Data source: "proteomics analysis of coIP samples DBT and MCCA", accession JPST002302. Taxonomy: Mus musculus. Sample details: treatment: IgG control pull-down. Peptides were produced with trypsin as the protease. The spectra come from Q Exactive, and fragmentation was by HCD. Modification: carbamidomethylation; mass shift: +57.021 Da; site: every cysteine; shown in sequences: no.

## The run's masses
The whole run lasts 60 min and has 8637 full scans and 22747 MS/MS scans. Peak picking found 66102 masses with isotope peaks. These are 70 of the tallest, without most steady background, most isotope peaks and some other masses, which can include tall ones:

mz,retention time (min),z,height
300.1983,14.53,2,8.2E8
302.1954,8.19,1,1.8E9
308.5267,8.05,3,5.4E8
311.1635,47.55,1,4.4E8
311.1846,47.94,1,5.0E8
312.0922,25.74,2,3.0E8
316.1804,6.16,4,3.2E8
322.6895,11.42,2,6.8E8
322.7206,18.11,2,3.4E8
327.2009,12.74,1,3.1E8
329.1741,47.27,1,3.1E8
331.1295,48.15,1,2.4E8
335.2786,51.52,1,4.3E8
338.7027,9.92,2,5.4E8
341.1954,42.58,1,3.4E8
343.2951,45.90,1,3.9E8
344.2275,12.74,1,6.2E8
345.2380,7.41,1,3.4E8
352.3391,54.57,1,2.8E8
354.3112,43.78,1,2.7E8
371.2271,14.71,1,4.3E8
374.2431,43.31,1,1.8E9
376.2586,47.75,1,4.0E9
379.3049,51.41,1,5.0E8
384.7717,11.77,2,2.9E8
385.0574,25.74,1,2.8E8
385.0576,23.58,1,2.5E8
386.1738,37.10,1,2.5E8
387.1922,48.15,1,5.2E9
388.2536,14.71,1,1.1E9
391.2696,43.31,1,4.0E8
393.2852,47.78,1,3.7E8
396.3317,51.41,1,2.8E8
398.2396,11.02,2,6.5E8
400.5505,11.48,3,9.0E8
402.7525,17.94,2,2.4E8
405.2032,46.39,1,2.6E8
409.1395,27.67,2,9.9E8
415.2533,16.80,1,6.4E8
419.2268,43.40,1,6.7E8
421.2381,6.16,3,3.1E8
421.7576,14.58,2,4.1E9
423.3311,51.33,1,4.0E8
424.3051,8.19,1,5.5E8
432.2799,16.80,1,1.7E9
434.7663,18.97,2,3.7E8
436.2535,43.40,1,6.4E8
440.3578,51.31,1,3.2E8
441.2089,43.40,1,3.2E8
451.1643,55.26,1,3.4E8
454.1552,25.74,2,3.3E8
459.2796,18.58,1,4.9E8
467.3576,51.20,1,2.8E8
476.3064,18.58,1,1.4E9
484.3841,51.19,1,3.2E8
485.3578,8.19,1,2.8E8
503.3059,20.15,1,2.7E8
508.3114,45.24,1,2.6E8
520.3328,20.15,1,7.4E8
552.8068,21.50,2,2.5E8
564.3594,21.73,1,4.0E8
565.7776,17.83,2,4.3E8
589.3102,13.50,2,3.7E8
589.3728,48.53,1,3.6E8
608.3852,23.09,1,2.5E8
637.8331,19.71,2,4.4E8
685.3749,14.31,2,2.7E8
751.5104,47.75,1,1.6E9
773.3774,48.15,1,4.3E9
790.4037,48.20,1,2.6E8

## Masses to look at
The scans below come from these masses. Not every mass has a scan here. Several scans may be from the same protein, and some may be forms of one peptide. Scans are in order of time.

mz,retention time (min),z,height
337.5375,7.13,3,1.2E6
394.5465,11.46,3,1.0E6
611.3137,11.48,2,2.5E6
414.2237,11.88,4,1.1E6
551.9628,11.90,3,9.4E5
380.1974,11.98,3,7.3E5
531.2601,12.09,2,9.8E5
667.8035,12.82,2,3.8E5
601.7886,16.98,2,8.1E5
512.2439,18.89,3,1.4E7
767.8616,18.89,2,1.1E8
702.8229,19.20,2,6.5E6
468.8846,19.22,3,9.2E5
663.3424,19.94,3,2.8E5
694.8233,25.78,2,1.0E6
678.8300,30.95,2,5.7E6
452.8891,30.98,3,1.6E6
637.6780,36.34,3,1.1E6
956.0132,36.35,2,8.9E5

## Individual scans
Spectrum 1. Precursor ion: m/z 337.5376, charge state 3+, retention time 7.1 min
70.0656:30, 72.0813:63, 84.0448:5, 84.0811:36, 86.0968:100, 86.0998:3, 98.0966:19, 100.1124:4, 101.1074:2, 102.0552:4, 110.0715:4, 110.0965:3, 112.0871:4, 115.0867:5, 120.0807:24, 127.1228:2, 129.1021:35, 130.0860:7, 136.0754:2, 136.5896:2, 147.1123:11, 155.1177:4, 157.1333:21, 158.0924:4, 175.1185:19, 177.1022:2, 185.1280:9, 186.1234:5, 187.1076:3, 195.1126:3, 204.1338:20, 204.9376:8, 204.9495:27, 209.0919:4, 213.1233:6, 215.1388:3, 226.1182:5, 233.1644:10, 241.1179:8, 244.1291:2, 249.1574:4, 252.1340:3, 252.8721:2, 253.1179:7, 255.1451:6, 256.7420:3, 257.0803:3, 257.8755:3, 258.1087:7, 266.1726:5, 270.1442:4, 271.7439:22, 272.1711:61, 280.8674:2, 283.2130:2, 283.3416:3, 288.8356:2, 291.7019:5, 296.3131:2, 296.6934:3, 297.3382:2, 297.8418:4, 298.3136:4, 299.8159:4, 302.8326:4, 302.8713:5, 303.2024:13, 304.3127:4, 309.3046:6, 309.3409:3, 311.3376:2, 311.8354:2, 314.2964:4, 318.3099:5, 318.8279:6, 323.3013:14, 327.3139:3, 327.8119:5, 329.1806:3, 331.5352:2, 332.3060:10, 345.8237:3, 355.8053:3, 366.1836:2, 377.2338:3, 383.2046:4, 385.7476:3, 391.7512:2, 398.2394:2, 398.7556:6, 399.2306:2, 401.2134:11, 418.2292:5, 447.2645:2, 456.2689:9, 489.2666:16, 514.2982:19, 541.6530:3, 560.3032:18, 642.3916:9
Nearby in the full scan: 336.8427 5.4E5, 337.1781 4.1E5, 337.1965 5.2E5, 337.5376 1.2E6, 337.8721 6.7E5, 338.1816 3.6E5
Annotated peaks: y1 +R at 175.1185; y2 +P at 272.1711; y2^2 at 136.5896; y3 +E at 401.2134; y4 +I at 514.2982; y5 +K at 642.3916; y6^2 +K at 385.7476; b2 +[Delta:H(2)C(2)]-VD at 241.1179; b4^2 +KK at 249.1574; y1-17 at 158.0924; y2-17 at 255.1451; y3-18 at 383.2046; y6-17^2 at 377.2338; b5-18^2 at 296.6934; a1 at 98.0966; a2 at 213.1233; precursor-18^3 at 331.5352; int DK at 244.1291; P immonium at 70.0656; V immonium at 72.0813; E-18 immonium at 84.0448; K-17 immonium at 84.0811; L/I immonium at 86.0968; K immonium at 101.1074; E immonium at 102.0552; R-17 immonium at 112.0871
Peptide: [Delta:H(2)C(2)]-VDKKIEPR (prob. 0.55)

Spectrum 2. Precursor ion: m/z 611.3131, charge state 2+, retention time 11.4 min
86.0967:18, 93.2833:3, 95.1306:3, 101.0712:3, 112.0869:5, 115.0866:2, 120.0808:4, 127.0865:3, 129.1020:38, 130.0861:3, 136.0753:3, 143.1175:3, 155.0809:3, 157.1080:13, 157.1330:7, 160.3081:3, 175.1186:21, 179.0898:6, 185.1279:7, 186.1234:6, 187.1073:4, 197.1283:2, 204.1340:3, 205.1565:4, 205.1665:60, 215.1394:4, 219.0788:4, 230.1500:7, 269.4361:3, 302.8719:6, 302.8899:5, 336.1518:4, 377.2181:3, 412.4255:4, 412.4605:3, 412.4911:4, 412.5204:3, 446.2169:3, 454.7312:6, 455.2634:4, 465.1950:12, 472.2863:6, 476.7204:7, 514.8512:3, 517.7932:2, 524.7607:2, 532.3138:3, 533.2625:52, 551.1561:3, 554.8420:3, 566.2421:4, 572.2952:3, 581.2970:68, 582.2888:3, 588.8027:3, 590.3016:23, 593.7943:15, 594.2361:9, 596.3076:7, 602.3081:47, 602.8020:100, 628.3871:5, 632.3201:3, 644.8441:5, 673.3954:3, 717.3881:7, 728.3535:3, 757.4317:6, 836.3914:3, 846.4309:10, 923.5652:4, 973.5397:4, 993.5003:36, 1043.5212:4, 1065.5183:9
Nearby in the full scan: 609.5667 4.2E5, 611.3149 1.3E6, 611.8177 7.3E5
Annotated peaks: y1 +R at 175.1186; y4 +PSL at 472.2863; y5 +R at 628.3871; y6 +E at 757.4317; b2 +AL at 185.1279; b3 +E[Cation:Na] at 336.1518; b4 +E at 465.1950; b5 +E at 594.2361; y1-18 at 157.1080; y4-17 at 455.2634; a2 at 157.1330; a5 at 566.2421; precursor-18^2 at 602.3081; precursor-17^2 at 602.8020; L/I immonium at 86.0967; R-17 immonium at 112.0869
Peptide: ALEEERPSLR with a sodium ion in place of a proton (+21.982 Da) (unlocalised) (prob. 0.65)

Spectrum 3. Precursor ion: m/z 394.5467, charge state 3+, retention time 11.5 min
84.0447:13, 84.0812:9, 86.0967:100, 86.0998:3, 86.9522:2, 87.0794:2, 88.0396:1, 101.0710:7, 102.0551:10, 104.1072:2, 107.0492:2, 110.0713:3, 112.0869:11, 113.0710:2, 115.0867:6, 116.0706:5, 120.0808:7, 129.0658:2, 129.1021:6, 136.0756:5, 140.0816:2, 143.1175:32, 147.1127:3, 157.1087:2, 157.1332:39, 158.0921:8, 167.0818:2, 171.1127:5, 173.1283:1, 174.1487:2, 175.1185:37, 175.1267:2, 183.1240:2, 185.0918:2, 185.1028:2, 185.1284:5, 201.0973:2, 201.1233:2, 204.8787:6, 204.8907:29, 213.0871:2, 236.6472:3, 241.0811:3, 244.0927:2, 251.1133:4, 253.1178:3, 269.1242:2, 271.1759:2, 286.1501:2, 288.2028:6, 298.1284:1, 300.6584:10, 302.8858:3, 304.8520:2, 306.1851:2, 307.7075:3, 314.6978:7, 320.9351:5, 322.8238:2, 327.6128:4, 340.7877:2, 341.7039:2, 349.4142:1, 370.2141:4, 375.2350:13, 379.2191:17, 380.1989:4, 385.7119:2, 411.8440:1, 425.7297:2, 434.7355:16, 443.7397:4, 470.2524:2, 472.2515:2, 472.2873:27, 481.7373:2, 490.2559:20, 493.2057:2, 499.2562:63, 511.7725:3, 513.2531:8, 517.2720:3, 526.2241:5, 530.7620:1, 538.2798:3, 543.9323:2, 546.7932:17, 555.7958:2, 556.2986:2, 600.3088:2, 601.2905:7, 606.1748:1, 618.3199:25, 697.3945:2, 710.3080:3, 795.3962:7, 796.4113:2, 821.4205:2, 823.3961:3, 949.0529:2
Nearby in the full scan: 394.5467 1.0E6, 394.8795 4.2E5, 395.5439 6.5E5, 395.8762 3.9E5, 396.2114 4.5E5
Annotated peaks: y1 +R at 175.1185; y2 +L at 288.2028; y3 +S at 375.2350; y4 +P at 472.2873; y4^2 at 236.6472; y5^2 +R at 314.6978; y6^2 +E at 379.2191; y7^2 +E[Dehydrated] at 434.7355; y8^2 +E at 499.2562; y9^2 +L at 555.7958; b2 +AL at 185.1284; y1-18 at 157.1087; y1-17 at 158.0921; y2-17 at 271.1759; y5-17^2 at 306.1851; y6-18^2 at 370.2141; y7-18^2 at 425.7297; y8-18^2 at 490.2559; y9-18^2 at 546.7932; a2 at 157.1332; int PS-18 at 167.0818; int SL-28 at 173.1283; int PS at 185.0918; int SL at 201.1233; int EE[Dehydrated]-28 at 213.0871; int EE[Dehydrated] at 241.0811; int ER at 286.1501; int EE[Dehydrated]ER at 526.2241; E-18 immonium at 84.0447; L/I immonium at 86.0967; E immonium at 102.0551; R-17 immonium at 112.0869
Peptide: ALEE[Dehydrated]ERPSLR (prob. 0.55); ALEEE[Dehydrated]RPSLR (prob. 0.20); ALE[Dehydrated]EERPSLR (prob. 0.10)

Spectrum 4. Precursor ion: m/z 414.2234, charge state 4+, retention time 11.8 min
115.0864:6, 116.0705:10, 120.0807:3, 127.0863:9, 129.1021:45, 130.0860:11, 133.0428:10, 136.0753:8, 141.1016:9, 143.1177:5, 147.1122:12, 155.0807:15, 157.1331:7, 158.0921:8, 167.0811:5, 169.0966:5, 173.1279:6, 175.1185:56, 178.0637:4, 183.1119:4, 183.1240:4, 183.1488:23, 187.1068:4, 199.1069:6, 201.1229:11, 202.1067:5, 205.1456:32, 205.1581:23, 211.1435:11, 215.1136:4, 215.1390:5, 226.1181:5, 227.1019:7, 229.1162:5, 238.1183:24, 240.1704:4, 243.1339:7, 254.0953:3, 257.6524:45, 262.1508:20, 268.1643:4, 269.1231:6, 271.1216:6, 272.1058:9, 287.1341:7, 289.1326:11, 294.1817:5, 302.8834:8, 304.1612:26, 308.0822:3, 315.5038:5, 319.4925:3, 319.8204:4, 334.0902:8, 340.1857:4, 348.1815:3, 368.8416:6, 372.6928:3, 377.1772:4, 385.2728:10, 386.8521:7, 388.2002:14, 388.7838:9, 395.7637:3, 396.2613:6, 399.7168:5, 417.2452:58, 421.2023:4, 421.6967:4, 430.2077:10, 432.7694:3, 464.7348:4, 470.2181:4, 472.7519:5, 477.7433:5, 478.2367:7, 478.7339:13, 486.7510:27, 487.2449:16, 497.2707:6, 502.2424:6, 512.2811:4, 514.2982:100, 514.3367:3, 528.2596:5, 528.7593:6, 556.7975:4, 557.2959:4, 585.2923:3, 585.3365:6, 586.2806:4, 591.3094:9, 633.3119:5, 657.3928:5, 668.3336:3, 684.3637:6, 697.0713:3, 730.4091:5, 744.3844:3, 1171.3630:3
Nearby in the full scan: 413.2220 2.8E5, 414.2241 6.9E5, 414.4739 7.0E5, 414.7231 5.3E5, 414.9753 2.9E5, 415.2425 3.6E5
Annotated peaks: y1 +R at 175.1185; y2 +E at 304.1612; y3 +I at 417.2452; y4 +P at 514.2982; y4^2 at 257.6524; y5 +A at 585.3365; b2 +CK at 289.1326; b3 +V at 388.2002; b4 +N at 502.2424; b6 +NK at 744.3844; b6^2 at 372.6928; b7^2 +D at 430.2077; b8^2 +L at 486.7510; y1-17 at 158.0921; y2-17 at 287.1341; y4-17 at 497.2707; b2-18 at 271.1216; b2-17 at 272.1058; b7-18^2 at 421.2023; b7-17^2 at 421.6967; b8-18^2 at 477.7433; b8-17^2 at 478.2367; a1 at 133.0428; int PA-28 at 141.1016; int PA at 169.0966; int LP-28 at 183.1488; int DL-28 at 201.1229; int LP at 211.1435; int IE-28 at 215.1390; int DL at 229.1162; int IE at 243.1339; int PIE at 340.1857
Peptide: CKVNNKDLPAPIER (prob. 0.95)

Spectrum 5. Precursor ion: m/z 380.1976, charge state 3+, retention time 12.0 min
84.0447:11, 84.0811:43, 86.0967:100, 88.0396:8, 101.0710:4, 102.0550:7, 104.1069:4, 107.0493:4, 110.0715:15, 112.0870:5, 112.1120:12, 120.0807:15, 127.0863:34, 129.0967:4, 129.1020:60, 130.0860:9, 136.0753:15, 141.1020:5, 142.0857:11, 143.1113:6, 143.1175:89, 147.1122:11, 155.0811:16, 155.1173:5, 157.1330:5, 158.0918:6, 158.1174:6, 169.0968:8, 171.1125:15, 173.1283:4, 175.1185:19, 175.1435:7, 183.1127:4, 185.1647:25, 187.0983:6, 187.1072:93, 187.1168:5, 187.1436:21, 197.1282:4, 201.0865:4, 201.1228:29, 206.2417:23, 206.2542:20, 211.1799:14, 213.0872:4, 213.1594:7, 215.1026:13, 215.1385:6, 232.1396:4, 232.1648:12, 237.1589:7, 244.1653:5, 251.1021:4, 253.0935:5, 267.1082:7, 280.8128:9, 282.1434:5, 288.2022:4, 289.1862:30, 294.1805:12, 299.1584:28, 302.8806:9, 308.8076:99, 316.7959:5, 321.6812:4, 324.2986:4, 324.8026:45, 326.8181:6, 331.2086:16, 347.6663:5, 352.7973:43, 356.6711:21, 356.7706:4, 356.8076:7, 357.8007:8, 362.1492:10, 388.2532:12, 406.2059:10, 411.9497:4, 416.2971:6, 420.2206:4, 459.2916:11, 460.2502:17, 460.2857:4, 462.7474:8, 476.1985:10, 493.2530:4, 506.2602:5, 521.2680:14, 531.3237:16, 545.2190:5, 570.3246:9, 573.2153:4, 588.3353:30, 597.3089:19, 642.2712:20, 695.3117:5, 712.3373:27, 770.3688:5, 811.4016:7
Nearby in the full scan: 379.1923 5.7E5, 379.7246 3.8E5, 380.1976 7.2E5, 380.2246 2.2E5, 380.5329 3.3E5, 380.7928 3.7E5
Annotated peaks: y1 +R at 175.1185; y3 +GV at 331.2086; y4 +E at 460.2502; y5 +H at 597.3089; y5^2 at 299.1584; y6 +D at 712.3373; y6^2 at 356.6711; y7 +V at 811.4016; y7^2 at 406.2059; y8^2 +L at 462.7474; b2 +DV at 215.1026; y1-17 at 158.0918; y6-17 at 695.3117; y6-18^2 at 347.6663; a1 at 88.0396; a2 at 187.1072; E-18 immonium at 84.0447; L/I immonium at 86.0967; E immonium at 102.0550; H immonium at 110.0715; R-17 immonium at 112.0870
Peptide: DVLVDHEGVR (prob. 0.90)

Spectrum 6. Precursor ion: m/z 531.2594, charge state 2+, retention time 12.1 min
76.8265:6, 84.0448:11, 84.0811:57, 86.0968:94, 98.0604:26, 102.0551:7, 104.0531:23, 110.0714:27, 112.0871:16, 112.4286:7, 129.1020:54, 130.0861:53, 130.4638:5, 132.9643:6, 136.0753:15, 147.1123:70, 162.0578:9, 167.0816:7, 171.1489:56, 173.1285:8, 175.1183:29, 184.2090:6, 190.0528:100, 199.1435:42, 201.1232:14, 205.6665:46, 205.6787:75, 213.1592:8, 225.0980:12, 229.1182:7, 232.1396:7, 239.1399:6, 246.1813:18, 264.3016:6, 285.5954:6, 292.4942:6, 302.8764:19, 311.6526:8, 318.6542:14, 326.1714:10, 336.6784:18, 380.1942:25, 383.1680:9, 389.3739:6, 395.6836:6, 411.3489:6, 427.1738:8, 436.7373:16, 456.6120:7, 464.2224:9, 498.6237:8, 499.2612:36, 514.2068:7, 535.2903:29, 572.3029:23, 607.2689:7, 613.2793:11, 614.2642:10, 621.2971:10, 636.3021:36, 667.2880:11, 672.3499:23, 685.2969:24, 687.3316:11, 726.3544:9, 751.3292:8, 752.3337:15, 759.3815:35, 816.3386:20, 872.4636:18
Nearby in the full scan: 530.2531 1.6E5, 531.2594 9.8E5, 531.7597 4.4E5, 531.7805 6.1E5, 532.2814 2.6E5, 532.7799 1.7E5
Annotated peaks: y1 +K at 147.1123; y2 +V at 246.1813; y5 +SAM at 535.2903; y6 +H at 672.3499; y6^2 at 336.6784; y7 +S at 759.3815; y7^2 at 380.1942; y8 +L at 872.4636; y8^2 at 436.7373; b1 +[Acetyl]-M[Oxidation] at 190.0528; b5 at 614.2642; b6 +A at 685.2969; b7 +M at 816.3386; y1-18 at 129.1020; y1-17 at 130.0861; b2-64 at 239.1399; b3-64 at 326.1714; b6-64 at 621.2971; b6-18 at 667.2880; a1 at 162.0578; precursor-64^2 at 499.2612; int LS-28 at 173.1285; int LS at 201.1232; int SH at 225.0980; int SHSA at 383.1680; int HSAM at 427.1738; K-17 immonium at 84.0811; L/I immonium at 86.0968; M immonium at 104.0531; H immonium at 110.0714
Peptide: [Acetyl]-M[Oxidation]LSHSAMVK (prob. 0.99)

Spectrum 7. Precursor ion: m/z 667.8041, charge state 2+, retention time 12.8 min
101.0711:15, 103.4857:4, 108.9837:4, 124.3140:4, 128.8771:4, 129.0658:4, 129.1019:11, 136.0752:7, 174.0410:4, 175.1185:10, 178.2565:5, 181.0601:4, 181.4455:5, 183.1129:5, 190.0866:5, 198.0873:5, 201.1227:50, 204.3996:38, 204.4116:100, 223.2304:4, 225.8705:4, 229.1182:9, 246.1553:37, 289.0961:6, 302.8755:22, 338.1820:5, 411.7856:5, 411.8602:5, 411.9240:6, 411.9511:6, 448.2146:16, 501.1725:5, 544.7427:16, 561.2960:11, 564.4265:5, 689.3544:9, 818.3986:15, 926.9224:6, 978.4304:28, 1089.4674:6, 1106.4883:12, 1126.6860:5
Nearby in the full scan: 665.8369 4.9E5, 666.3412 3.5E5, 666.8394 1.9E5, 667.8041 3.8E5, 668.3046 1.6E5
Annotated peaks: y1 +R at 175.1185; y2 +A at 246.1553; y4 +SD at 448.2146; y5 +L at 561.2960; y6 +Q at 689.3544; y7 +E at 818.3986; y8 +C at 978.4304; y9 +Q at 1106.4883; b2 +DI at 229.1182; y9-18^2 at 544.7427; a2 at 201.1227; int QC at 289.0961; Q immonium at 101.0711
Peptide: DIQCEQLSDAR (prob. 0.99)

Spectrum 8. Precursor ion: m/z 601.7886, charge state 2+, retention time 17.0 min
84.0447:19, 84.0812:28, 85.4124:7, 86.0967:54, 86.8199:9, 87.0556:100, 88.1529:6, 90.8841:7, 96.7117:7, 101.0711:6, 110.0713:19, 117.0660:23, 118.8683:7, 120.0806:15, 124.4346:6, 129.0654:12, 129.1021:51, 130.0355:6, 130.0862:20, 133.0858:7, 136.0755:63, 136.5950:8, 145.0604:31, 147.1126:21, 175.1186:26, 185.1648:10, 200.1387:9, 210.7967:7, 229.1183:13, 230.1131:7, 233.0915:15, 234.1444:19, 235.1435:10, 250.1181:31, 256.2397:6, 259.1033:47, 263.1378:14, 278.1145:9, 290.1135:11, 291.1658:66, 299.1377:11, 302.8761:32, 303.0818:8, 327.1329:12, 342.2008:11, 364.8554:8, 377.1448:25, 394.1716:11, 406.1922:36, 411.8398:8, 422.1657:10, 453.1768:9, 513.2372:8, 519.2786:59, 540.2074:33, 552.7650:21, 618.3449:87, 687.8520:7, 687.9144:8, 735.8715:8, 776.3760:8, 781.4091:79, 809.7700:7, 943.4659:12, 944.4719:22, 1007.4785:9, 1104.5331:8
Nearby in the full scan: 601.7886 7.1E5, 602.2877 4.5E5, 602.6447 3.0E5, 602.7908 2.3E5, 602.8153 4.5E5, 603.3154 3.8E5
Annotated peaks: y1 +K at 147.1126; y2 +S at 234.1444; y3 +G at 291.1658; y4 +N[Deamidated] at 406.1922; y5 +L at 519.2786; y6 +V at 618.3449; y7 +Y at 781.4091; y8 +Y at 944.4719; b2 +SG at 145.0604; b3 +N at 259.1033; b4 +Y at 422.1657; y1-18 at 129.1021; y1-17 at 130.0862; a2 at 117.0660; a4 at 394.1716; int LN[Deamidated] at 229.1183; int YV-28 at 235.1435; int NY-28 at 250.1181; int YV at 263.1378; int NY at 278.1145; int YY-28 at 299.1377; int YY at 327.1329; K-17 immonium at 84.0812; L/I immonium at 86.0967; N immonium at 87.0556; Y immonium at 136.0755
Peptide: SGNYYVLN[Deamidated]GSK (prob. 0.99)

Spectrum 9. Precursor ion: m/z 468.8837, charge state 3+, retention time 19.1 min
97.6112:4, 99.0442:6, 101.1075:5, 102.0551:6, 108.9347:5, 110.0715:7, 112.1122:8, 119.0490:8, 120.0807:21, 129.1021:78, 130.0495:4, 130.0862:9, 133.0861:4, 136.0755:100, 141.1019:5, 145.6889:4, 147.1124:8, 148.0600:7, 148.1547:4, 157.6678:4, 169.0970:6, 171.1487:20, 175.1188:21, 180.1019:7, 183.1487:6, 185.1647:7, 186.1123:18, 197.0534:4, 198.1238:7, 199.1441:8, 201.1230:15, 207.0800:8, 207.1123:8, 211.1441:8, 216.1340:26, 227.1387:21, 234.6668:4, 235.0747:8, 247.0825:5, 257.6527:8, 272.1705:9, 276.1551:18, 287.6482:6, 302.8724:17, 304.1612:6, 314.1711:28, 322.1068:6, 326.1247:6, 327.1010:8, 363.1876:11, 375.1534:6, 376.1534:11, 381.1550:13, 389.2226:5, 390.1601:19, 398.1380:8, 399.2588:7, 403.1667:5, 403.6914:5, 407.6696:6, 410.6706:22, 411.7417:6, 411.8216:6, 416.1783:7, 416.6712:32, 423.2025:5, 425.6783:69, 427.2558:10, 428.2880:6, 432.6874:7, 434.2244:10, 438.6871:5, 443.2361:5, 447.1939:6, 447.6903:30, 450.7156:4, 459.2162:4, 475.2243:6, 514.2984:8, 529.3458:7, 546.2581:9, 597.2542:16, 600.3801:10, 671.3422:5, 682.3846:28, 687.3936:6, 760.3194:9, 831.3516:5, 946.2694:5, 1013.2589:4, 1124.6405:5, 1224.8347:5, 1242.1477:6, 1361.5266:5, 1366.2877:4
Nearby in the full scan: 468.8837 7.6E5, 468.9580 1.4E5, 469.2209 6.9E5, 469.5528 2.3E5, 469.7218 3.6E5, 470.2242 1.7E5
Annotated peaks: y1 +E at 148.0600; y2 +K at 276.1551; y3 +S at 363.1876; y4 +A at 434.2244; y5 +M[Dioxidation] at 597.2542; y6 +Y at 760.3194; y7 +A at 831.3516; y7^2 at 416.1783; b2 +VV at 199.1441; b3 +D at 314.1711; b4 +L at 427.2558; y1-18 at 130.0495; y7-17^2 at 407.6696; a2 at 171.1487; a4 at 399.2588; int M[Dioxidation]AS at 322.1068; int DLM[Oxidation] at 376.1534; int AYM[Dioxidation] at 398.1380; int DLM[Oxidation]A at 447.1939; int VDLM[Oxidation] at 475.2243; K immonium at 101.1075; E immonium at 102.0551; Y immonium at 136.0755
Peptide: VVDLM[Oxidation]AYM[Dioxidation]ASKE (prob. 0.90)

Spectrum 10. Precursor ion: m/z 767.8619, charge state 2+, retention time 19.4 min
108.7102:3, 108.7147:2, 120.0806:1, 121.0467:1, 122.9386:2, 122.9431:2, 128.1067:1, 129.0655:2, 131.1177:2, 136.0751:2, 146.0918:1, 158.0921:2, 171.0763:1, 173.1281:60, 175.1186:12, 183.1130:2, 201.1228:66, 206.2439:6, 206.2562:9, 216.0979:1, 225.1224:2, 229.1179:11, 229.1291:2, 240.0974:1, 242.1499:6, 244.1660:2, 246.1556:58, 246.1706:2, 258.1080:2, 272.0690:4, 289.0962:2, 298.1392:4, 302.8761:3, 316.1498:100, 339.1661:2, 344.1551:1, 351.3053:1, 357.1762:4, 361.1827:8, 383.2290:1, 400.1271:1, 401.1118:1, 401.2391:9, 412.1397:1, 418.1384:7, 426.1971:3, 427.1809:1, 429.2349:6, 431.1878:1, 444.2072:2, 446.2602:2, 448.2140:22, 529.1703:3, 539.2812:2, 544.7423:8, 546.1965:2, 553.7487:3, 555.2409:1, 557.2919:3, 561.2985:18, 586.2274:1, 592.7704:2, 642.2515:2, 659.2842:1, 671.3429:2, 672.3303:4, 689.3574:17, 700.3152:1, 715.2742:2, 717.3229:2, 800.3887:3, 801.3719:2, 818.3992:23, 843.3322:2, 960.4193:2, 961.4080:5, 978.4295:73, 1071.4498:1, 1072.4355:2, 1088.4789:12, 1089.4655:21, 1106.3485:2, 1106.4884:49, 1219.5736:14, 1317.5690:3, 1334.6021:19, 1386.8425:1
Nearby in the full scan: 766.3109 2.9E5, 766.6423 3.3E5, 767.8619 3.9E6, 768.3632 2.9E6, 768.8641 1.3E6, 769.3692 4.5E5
Against scan 7, this peptide measures about 200.12 Da heavier. Shared peaks include that scan's y1, y2, y4, y5, y6, y7, y8 and y9. Moved by the same mass: that scan's b2 to 429.2349 (b4 here).
Annotated peaks: y1 +R at 175.1186; y2 +A at 246.1556; y3 +D at 361.1827; y4 +S at 448.2140; y5 +L at 561.2985; y6 +Q at 689.3574; y7 +E at 818.3992; y8 +C at 978.4295; y9 +Q at 1106.4884; y9^2 at 553.7487; y10 +I at 1219.5736; y11 +D at 1334.6021; b2 +SL at 201.1228; b3 +D at 316.1498; b4 +I at 429.2349; b5 +Q at 557.2919; b6 +C at 717.3229; y1-17 at 158.0921; y2-17 at 229.1291; y3-17 at 344.1551; y4-17 at 431.1878; y6-18 at 671.3429; y6-17 at 672.3303; y7-18 at 800.3887; y7-17 at 801.3719; y8-18 at 960.4193; y8-17 at 961.4080; y9-18 at 1088.4789; y9-17 at 1089.4655; y9-18^2 at 544.7423; y11-17 at 1317.5690; y11-17^2 at 659.2842; b2-18 at 183.1130; b3-18 at 298.1392; b5-18 at 539.2812; a2 at 173.1281; a4 at 401.2391; int LD at 229.1179; int EQ-18 at 240.0974; int IQ at 242.1499; int EQ at 258.1080; int QC at 289.0962; int DIQ at 357.1762; int QCE-18 at 400.1271; int QCE at 418.1384; int QLSD at 444.2072; int QCEQ at 546.1965
Peptide: SLDIQCEQLSDAR (prob. 0.99)

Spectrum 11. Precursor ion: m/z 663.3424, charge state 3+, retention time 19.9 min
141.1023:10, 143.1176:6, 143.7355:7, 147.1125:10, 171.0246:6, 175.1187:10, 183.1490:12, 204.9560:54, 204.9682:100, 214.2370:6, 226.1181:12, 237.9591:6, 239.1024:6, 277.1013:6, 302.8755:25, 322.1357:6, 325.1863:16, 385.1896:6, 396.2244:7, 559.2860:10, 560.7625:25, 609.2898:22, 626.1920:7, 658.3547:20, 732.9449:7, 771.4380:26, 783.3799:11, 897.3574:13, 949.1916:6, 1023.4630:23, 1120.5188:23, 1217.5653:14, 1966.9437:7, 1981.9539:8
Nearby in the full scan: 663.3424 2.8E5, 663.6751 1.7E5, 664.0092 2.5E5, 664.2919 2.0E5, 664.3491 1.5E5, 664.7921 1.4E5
Annotated peaks: y1 +K at 147.1125; y8 at 1023.4630; y9 +P at 1120.5188; y9^2 at 560.7625; y10 +P at 1217.5653; y10^2 at 609.2898; b4 at 396.2244; b5 +Y at 559.2860; b6 +V at 658.3547; b7 +L at 771.4380; a2 at 141.1023; int PQV at 325.1863
Peptide: APQVYVLPPP[Oxidation]EEEM[Oxidation]TKK (prob. 0.30)

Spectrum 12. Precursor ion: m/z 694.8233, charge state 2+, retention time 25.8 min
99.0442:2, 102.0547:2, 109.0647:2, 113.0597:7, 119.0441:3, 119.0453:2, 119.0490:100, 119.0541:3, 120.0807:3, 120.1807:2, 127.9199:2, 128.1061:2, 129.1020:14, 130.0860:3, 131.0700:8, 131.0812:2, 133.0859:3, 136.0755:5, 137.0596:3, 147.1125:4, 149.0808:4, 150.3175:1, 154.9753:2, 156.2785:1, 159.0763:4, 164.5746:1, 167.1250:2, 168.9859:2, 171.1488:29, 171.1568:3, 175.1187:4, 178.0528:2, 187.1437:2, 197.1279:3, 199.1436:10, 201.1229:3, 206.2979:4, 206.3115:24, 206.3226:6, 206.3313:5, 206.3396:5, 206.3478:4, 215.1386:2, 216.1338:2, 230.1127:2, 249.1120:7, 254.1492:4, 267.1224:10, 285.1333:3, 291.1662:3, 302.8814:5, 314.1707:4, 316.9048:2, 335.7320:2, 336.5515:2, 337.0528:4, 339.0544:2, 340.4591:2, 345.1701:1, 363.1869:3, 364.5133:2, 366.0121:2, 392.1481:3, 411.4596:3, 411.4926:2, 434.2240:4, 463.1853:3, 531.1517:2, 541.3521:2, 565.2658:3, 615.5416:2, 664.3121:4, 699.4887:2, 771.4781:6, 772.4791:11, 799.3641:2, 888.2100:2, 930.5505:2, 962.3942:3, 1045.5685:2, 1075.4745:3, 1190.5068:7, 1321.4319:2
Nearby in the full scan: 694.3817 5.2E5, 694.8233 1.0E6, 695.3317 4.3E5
Relative to scan 9, this peptide measures about 16.00 Da lighter. Recurring here: scan 9's b2, b3, y3 and y4.
Annotated peaks: y3 +SKE at 363.1869; y4 +A at 434.2240; y5 +M at 565.2658; y7 +AY at 799.3641; y8 +M[Dioxidation] at 962.3942; y9 +L at 1075.4745; y10 +D at 1190.5068; b2 +VV at 199.1436; b3 +D at 314.1707; a2 at 171.1488; E immonium at 102.0547; Y immonium at 136.0755
Peptide: VVDLM[Dioxidation]AYMASKE (prob. 0.75)

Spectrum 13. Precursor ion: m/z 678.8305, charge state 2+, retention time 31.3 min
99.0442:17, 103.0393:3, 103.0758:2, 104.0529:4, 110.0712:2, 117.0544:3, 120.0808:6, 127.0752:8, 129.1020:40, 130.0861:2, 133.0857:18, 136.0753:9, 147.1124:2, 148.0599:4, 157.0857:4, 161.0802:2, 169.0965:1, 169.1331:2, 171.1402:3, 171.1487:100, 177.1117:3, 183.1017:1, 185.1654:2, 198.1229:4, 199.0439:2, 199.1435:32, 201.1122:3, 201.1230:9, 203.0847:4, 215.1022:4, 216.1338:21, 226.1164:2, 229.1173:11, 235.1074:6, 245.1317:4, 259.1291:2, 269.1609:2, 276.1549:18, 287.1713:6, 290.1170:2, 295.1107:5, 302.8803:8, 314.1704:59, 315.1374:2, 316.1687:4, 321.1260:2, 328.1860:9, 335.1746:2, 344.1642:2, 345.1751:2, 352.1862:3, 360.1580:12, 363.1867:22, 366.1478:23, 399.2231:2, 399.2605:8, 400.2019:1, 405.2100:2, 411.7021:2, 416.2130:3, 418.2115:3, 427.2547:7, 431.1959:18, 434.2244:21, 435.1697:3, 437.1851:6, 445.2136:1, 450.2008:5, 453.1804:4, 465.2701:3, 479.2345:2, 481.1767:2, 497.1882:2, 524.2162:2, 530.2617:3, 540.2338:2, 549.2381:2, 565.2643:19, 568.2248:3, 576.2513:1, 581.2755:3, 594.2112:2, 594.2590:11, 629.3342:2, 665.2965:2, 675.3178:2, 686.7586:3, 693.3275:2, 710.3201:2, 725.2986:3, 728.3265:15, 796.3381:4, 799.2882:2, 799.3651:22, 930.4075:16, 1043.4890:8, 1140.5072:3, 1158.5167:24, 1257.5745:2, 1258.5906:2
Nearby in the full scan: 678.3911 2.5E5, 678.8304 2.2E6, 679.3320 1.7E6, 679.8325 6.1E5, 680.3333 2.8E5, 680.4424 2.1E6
Against scan 9, this peptide measures about 47.98 Da lighter. Recurring here: scan 9's b2, b3, b4, y1, y2, y3 and y4.
Annotated peaks: y1 +E at 148.0599; y2 +K at 276.1549; y3 +S at 363.1867; y4 +A at 434.2244; y5 +M at 565.2643; y6 +Y at 728.3265; y7 +A at 799.3651; y8 +M at 930.4075; y9 +L at 1043.4890; y10 +D at 1158.5167; y11 +V at 1257.5745; b2 +VV at 199.1435; b3 +D at 314.1704; b4 +L at 427.2547; b6 +MA at 629.3342; y2-17 at 259.1291; y3-18 at 345.1751; y4-18 at 416.2130; y6-18 at 710.3201; y10-18 at 1140.5072; a2 at 171.1487; a4 at 399.2605; int SK-18 at 198.1229; int DL-28 at 201.1230; int MA at 203.0847; int VD at 215.1022; int SK at 216.1338; int DL at 229.1173; int AY at 235.1074; int LM at 245.1317; int ASK-18 at 269.1609; int ASK at 287.1713; int MAS at 290.1170; int YM at 295.1107; int LMA at 316.1687; int VDL at 328.1860; int DLM at 360.1580; int MAY at 366.1478; int MASK at 418.2115; int DLMA at 431.1959; int AYMA at 437.1851; int YMAS at 453.1804; int LMAY at 479.2345; int MAYM at 497.1882; M immonium at 104.0529; Y immonium at 136.0753
Peptide: VVDLMAYMASKE (prob. 0.99)

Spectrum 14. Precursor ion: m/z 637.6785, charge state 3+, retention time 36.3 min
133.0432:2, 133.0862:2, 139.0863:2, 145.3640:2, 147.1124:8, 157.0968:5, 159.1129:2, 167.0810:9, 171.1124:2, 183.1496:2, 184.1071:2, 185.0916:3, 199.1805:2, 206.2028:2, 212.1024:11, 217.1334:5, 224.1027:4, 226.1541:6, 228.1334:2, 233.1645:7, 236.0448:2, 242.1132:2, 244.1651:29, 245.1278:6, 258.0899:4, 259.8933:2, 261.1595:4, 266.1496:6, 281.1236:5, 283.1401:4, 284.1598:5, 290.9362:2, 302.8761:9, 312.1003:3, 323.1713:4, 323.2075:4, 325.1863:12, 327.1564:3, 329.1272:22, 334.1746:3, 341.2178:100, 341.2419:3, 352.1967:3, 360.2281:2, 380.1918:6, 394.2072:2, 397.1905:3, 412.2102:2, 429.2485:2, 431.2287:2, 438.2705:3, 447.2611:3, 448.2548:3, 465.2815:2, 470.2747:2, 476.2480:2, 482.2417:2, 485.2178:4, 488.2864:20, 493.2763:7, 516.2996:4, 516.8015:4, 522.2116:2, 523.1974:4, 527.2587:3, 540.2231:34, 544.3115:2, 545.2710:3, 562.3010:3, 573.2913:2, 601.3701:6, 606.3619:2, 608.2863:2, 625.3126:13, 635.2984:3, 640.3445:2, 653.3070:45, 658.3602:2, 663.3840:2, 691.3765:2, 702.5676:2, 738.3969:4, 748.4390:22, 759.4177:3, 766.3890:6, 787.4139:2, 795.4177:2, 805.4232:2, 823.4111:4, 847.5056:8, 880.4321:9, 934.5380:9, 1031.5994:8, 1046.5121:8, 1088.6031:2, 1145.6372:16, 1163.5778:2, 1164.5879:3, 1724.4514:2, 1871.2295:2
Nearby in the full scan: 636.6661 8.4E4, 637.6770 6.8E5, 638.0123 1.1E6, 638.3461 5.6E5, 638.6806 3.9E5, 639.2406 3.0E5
Annotated peaks: y1 +K at 147.1124; y2 +P at 244.1651; y3 +P at 341.2178; y3^2 at 171.1124; y4 +F at 488.2864; y5 +I at 601.3701; y6 +F at 748.4390; y7 +V at 847.5056; y8 +S at 934.5380; y9 +P at 1031.5994; y9^2 at 516.2996; y10 +G at 1088.6031; y11 +G at 1145.6372; b2 +CP at 258.0899; b3 +A at 329.1272; b5 +PN at 540.2231; b6 +L at 653.3070; b7 +L at 766.3890; b8 +G at 823.4111; b9 +G at 880.4321; b12 +PSV at 1163.5778; y2-18 at 226.1541; y3-18 at 323.2075; y4-18 at 470.2747; b5-18 at 522.2116; b5-17 at 523.1974; b6-18 at 635.2984; b11-18 at 1046.5121; a1 at 133.0432; a6 at 625.3126; a7 at 738.3969; a8 at 795.4177; int PS-28 at 157.0968; int PS-18 at 167.0810; int PN-28 at 184.1071; int PS at 185.0916; int PN at 212.1024; int FP-28 at 217.1334; int GPS-18 at 224.1027; int NL at 228.1334; int FI-28 at 233.1645; int GPS at 242.1132; int FP at 245.1278; int FI at 261.1595; int PAP at 266.1496; int APN at 283.1401; int PSV at 284.1598; int PNL at 325.1863; int SVF at 334.1746; int VFI at 360.2281; int PAPN at 380.1918; int PSVF at 431.2287; int PNLL at 438.2705; int SVFI at 447.2611; int PAPNL at 493.2763; int PSVFI at 544.3115; int PAPNLL at 606.3619; int PSVFIF at 691.3765; y9^2 iso1 at 516.8015; b12 iso1 at 1164.5879
Peptide: CPAPNLLGGPSVFIFPPK (prob. 0.99)

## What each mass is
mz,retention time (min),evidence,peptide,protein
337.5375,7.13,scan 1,[Delta:H(2)C(2)]-VDKKIEPR (uncertain),"Ighg2a (or a close relative), if the peptide is right"
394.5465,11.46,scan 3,ALEE[Dehydrated]ERPSLR (site uncertain),Rnh1
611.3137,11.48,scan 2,ALEEERPSLR + a sodium ion in place of a proton (+21.982 Da) (site open) (uncertain),"Rnh1, if the peptide is right"
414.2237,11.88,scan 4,CKVNNKDLPAPIER,Ighg2a (or a close relative)
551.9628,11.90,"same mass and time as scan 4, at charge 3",CKVNNKDLPAPIER,Ighg2a (or a close relative)
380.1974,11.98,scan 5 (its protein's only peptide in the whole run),DVLVDHEGVR,QNG1 (rests on one peptide)
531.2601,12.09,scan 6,[Acetyl]-M[Oxidation]LSHSAMVK,Myoz2
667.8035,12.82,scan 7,DIQCEQLSDAR,Rnh1
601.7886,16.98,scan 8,SGNYYVLN[Deamidated]GSK,Acadsb
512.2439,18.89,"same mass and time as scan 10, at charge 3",SLDIQCEQLSDAR,Rnh1
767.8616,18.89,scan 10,SLDIQCEQLSDAR,Rnh1
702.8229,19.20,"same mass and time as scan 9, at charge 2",VVDLM[Oxidation]AYM[Dioxidation]ASKE,Gapdh
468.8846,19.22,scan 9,VVDLM[Oxidation]AYM[Dioxidation]ASKE,Gapdh
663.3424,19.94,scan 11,APQVYVLPPP[Oxidation]EEEM[Oxidation]TKK (only a guess),"Ighg2a (or a close relative), if the peptide is right"
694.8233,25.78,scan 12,VVDLM[Dioxidation]AYMASKE (uncertain),"Gapdh, if the peptide is right"
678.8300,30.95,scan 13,VVDLMAYMASKE,Gapdh
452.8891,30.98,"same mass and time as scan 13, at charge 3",VVDLMAYMASKE,Gapdh
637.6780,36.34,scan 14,CPAPNLLGGPSVFIFPPK,Ighg2a (or a close relative)
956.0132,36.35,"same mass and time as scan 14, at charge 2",CPAPNLLGGPSVFIFPPK,Ighg2a (or a close relative)

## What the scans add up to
- Scans 3, 7 and 10: 3 peptides of Ribonuclease inhibitor (Rnh1, Q91VI7). These scans cover residues 2-14 and 444-453 of its 456 residues. Scan 2 may belong here too.
- Scans 4 and 14: 2 peptides of Immunoglobulin heavy constant gamma 2A (Ighg2a, P01865). These scans cover residues 111-128 and 203-216 of its 398 residues. Each could also come from a close relative. Scans 1 and 11 may belong here too.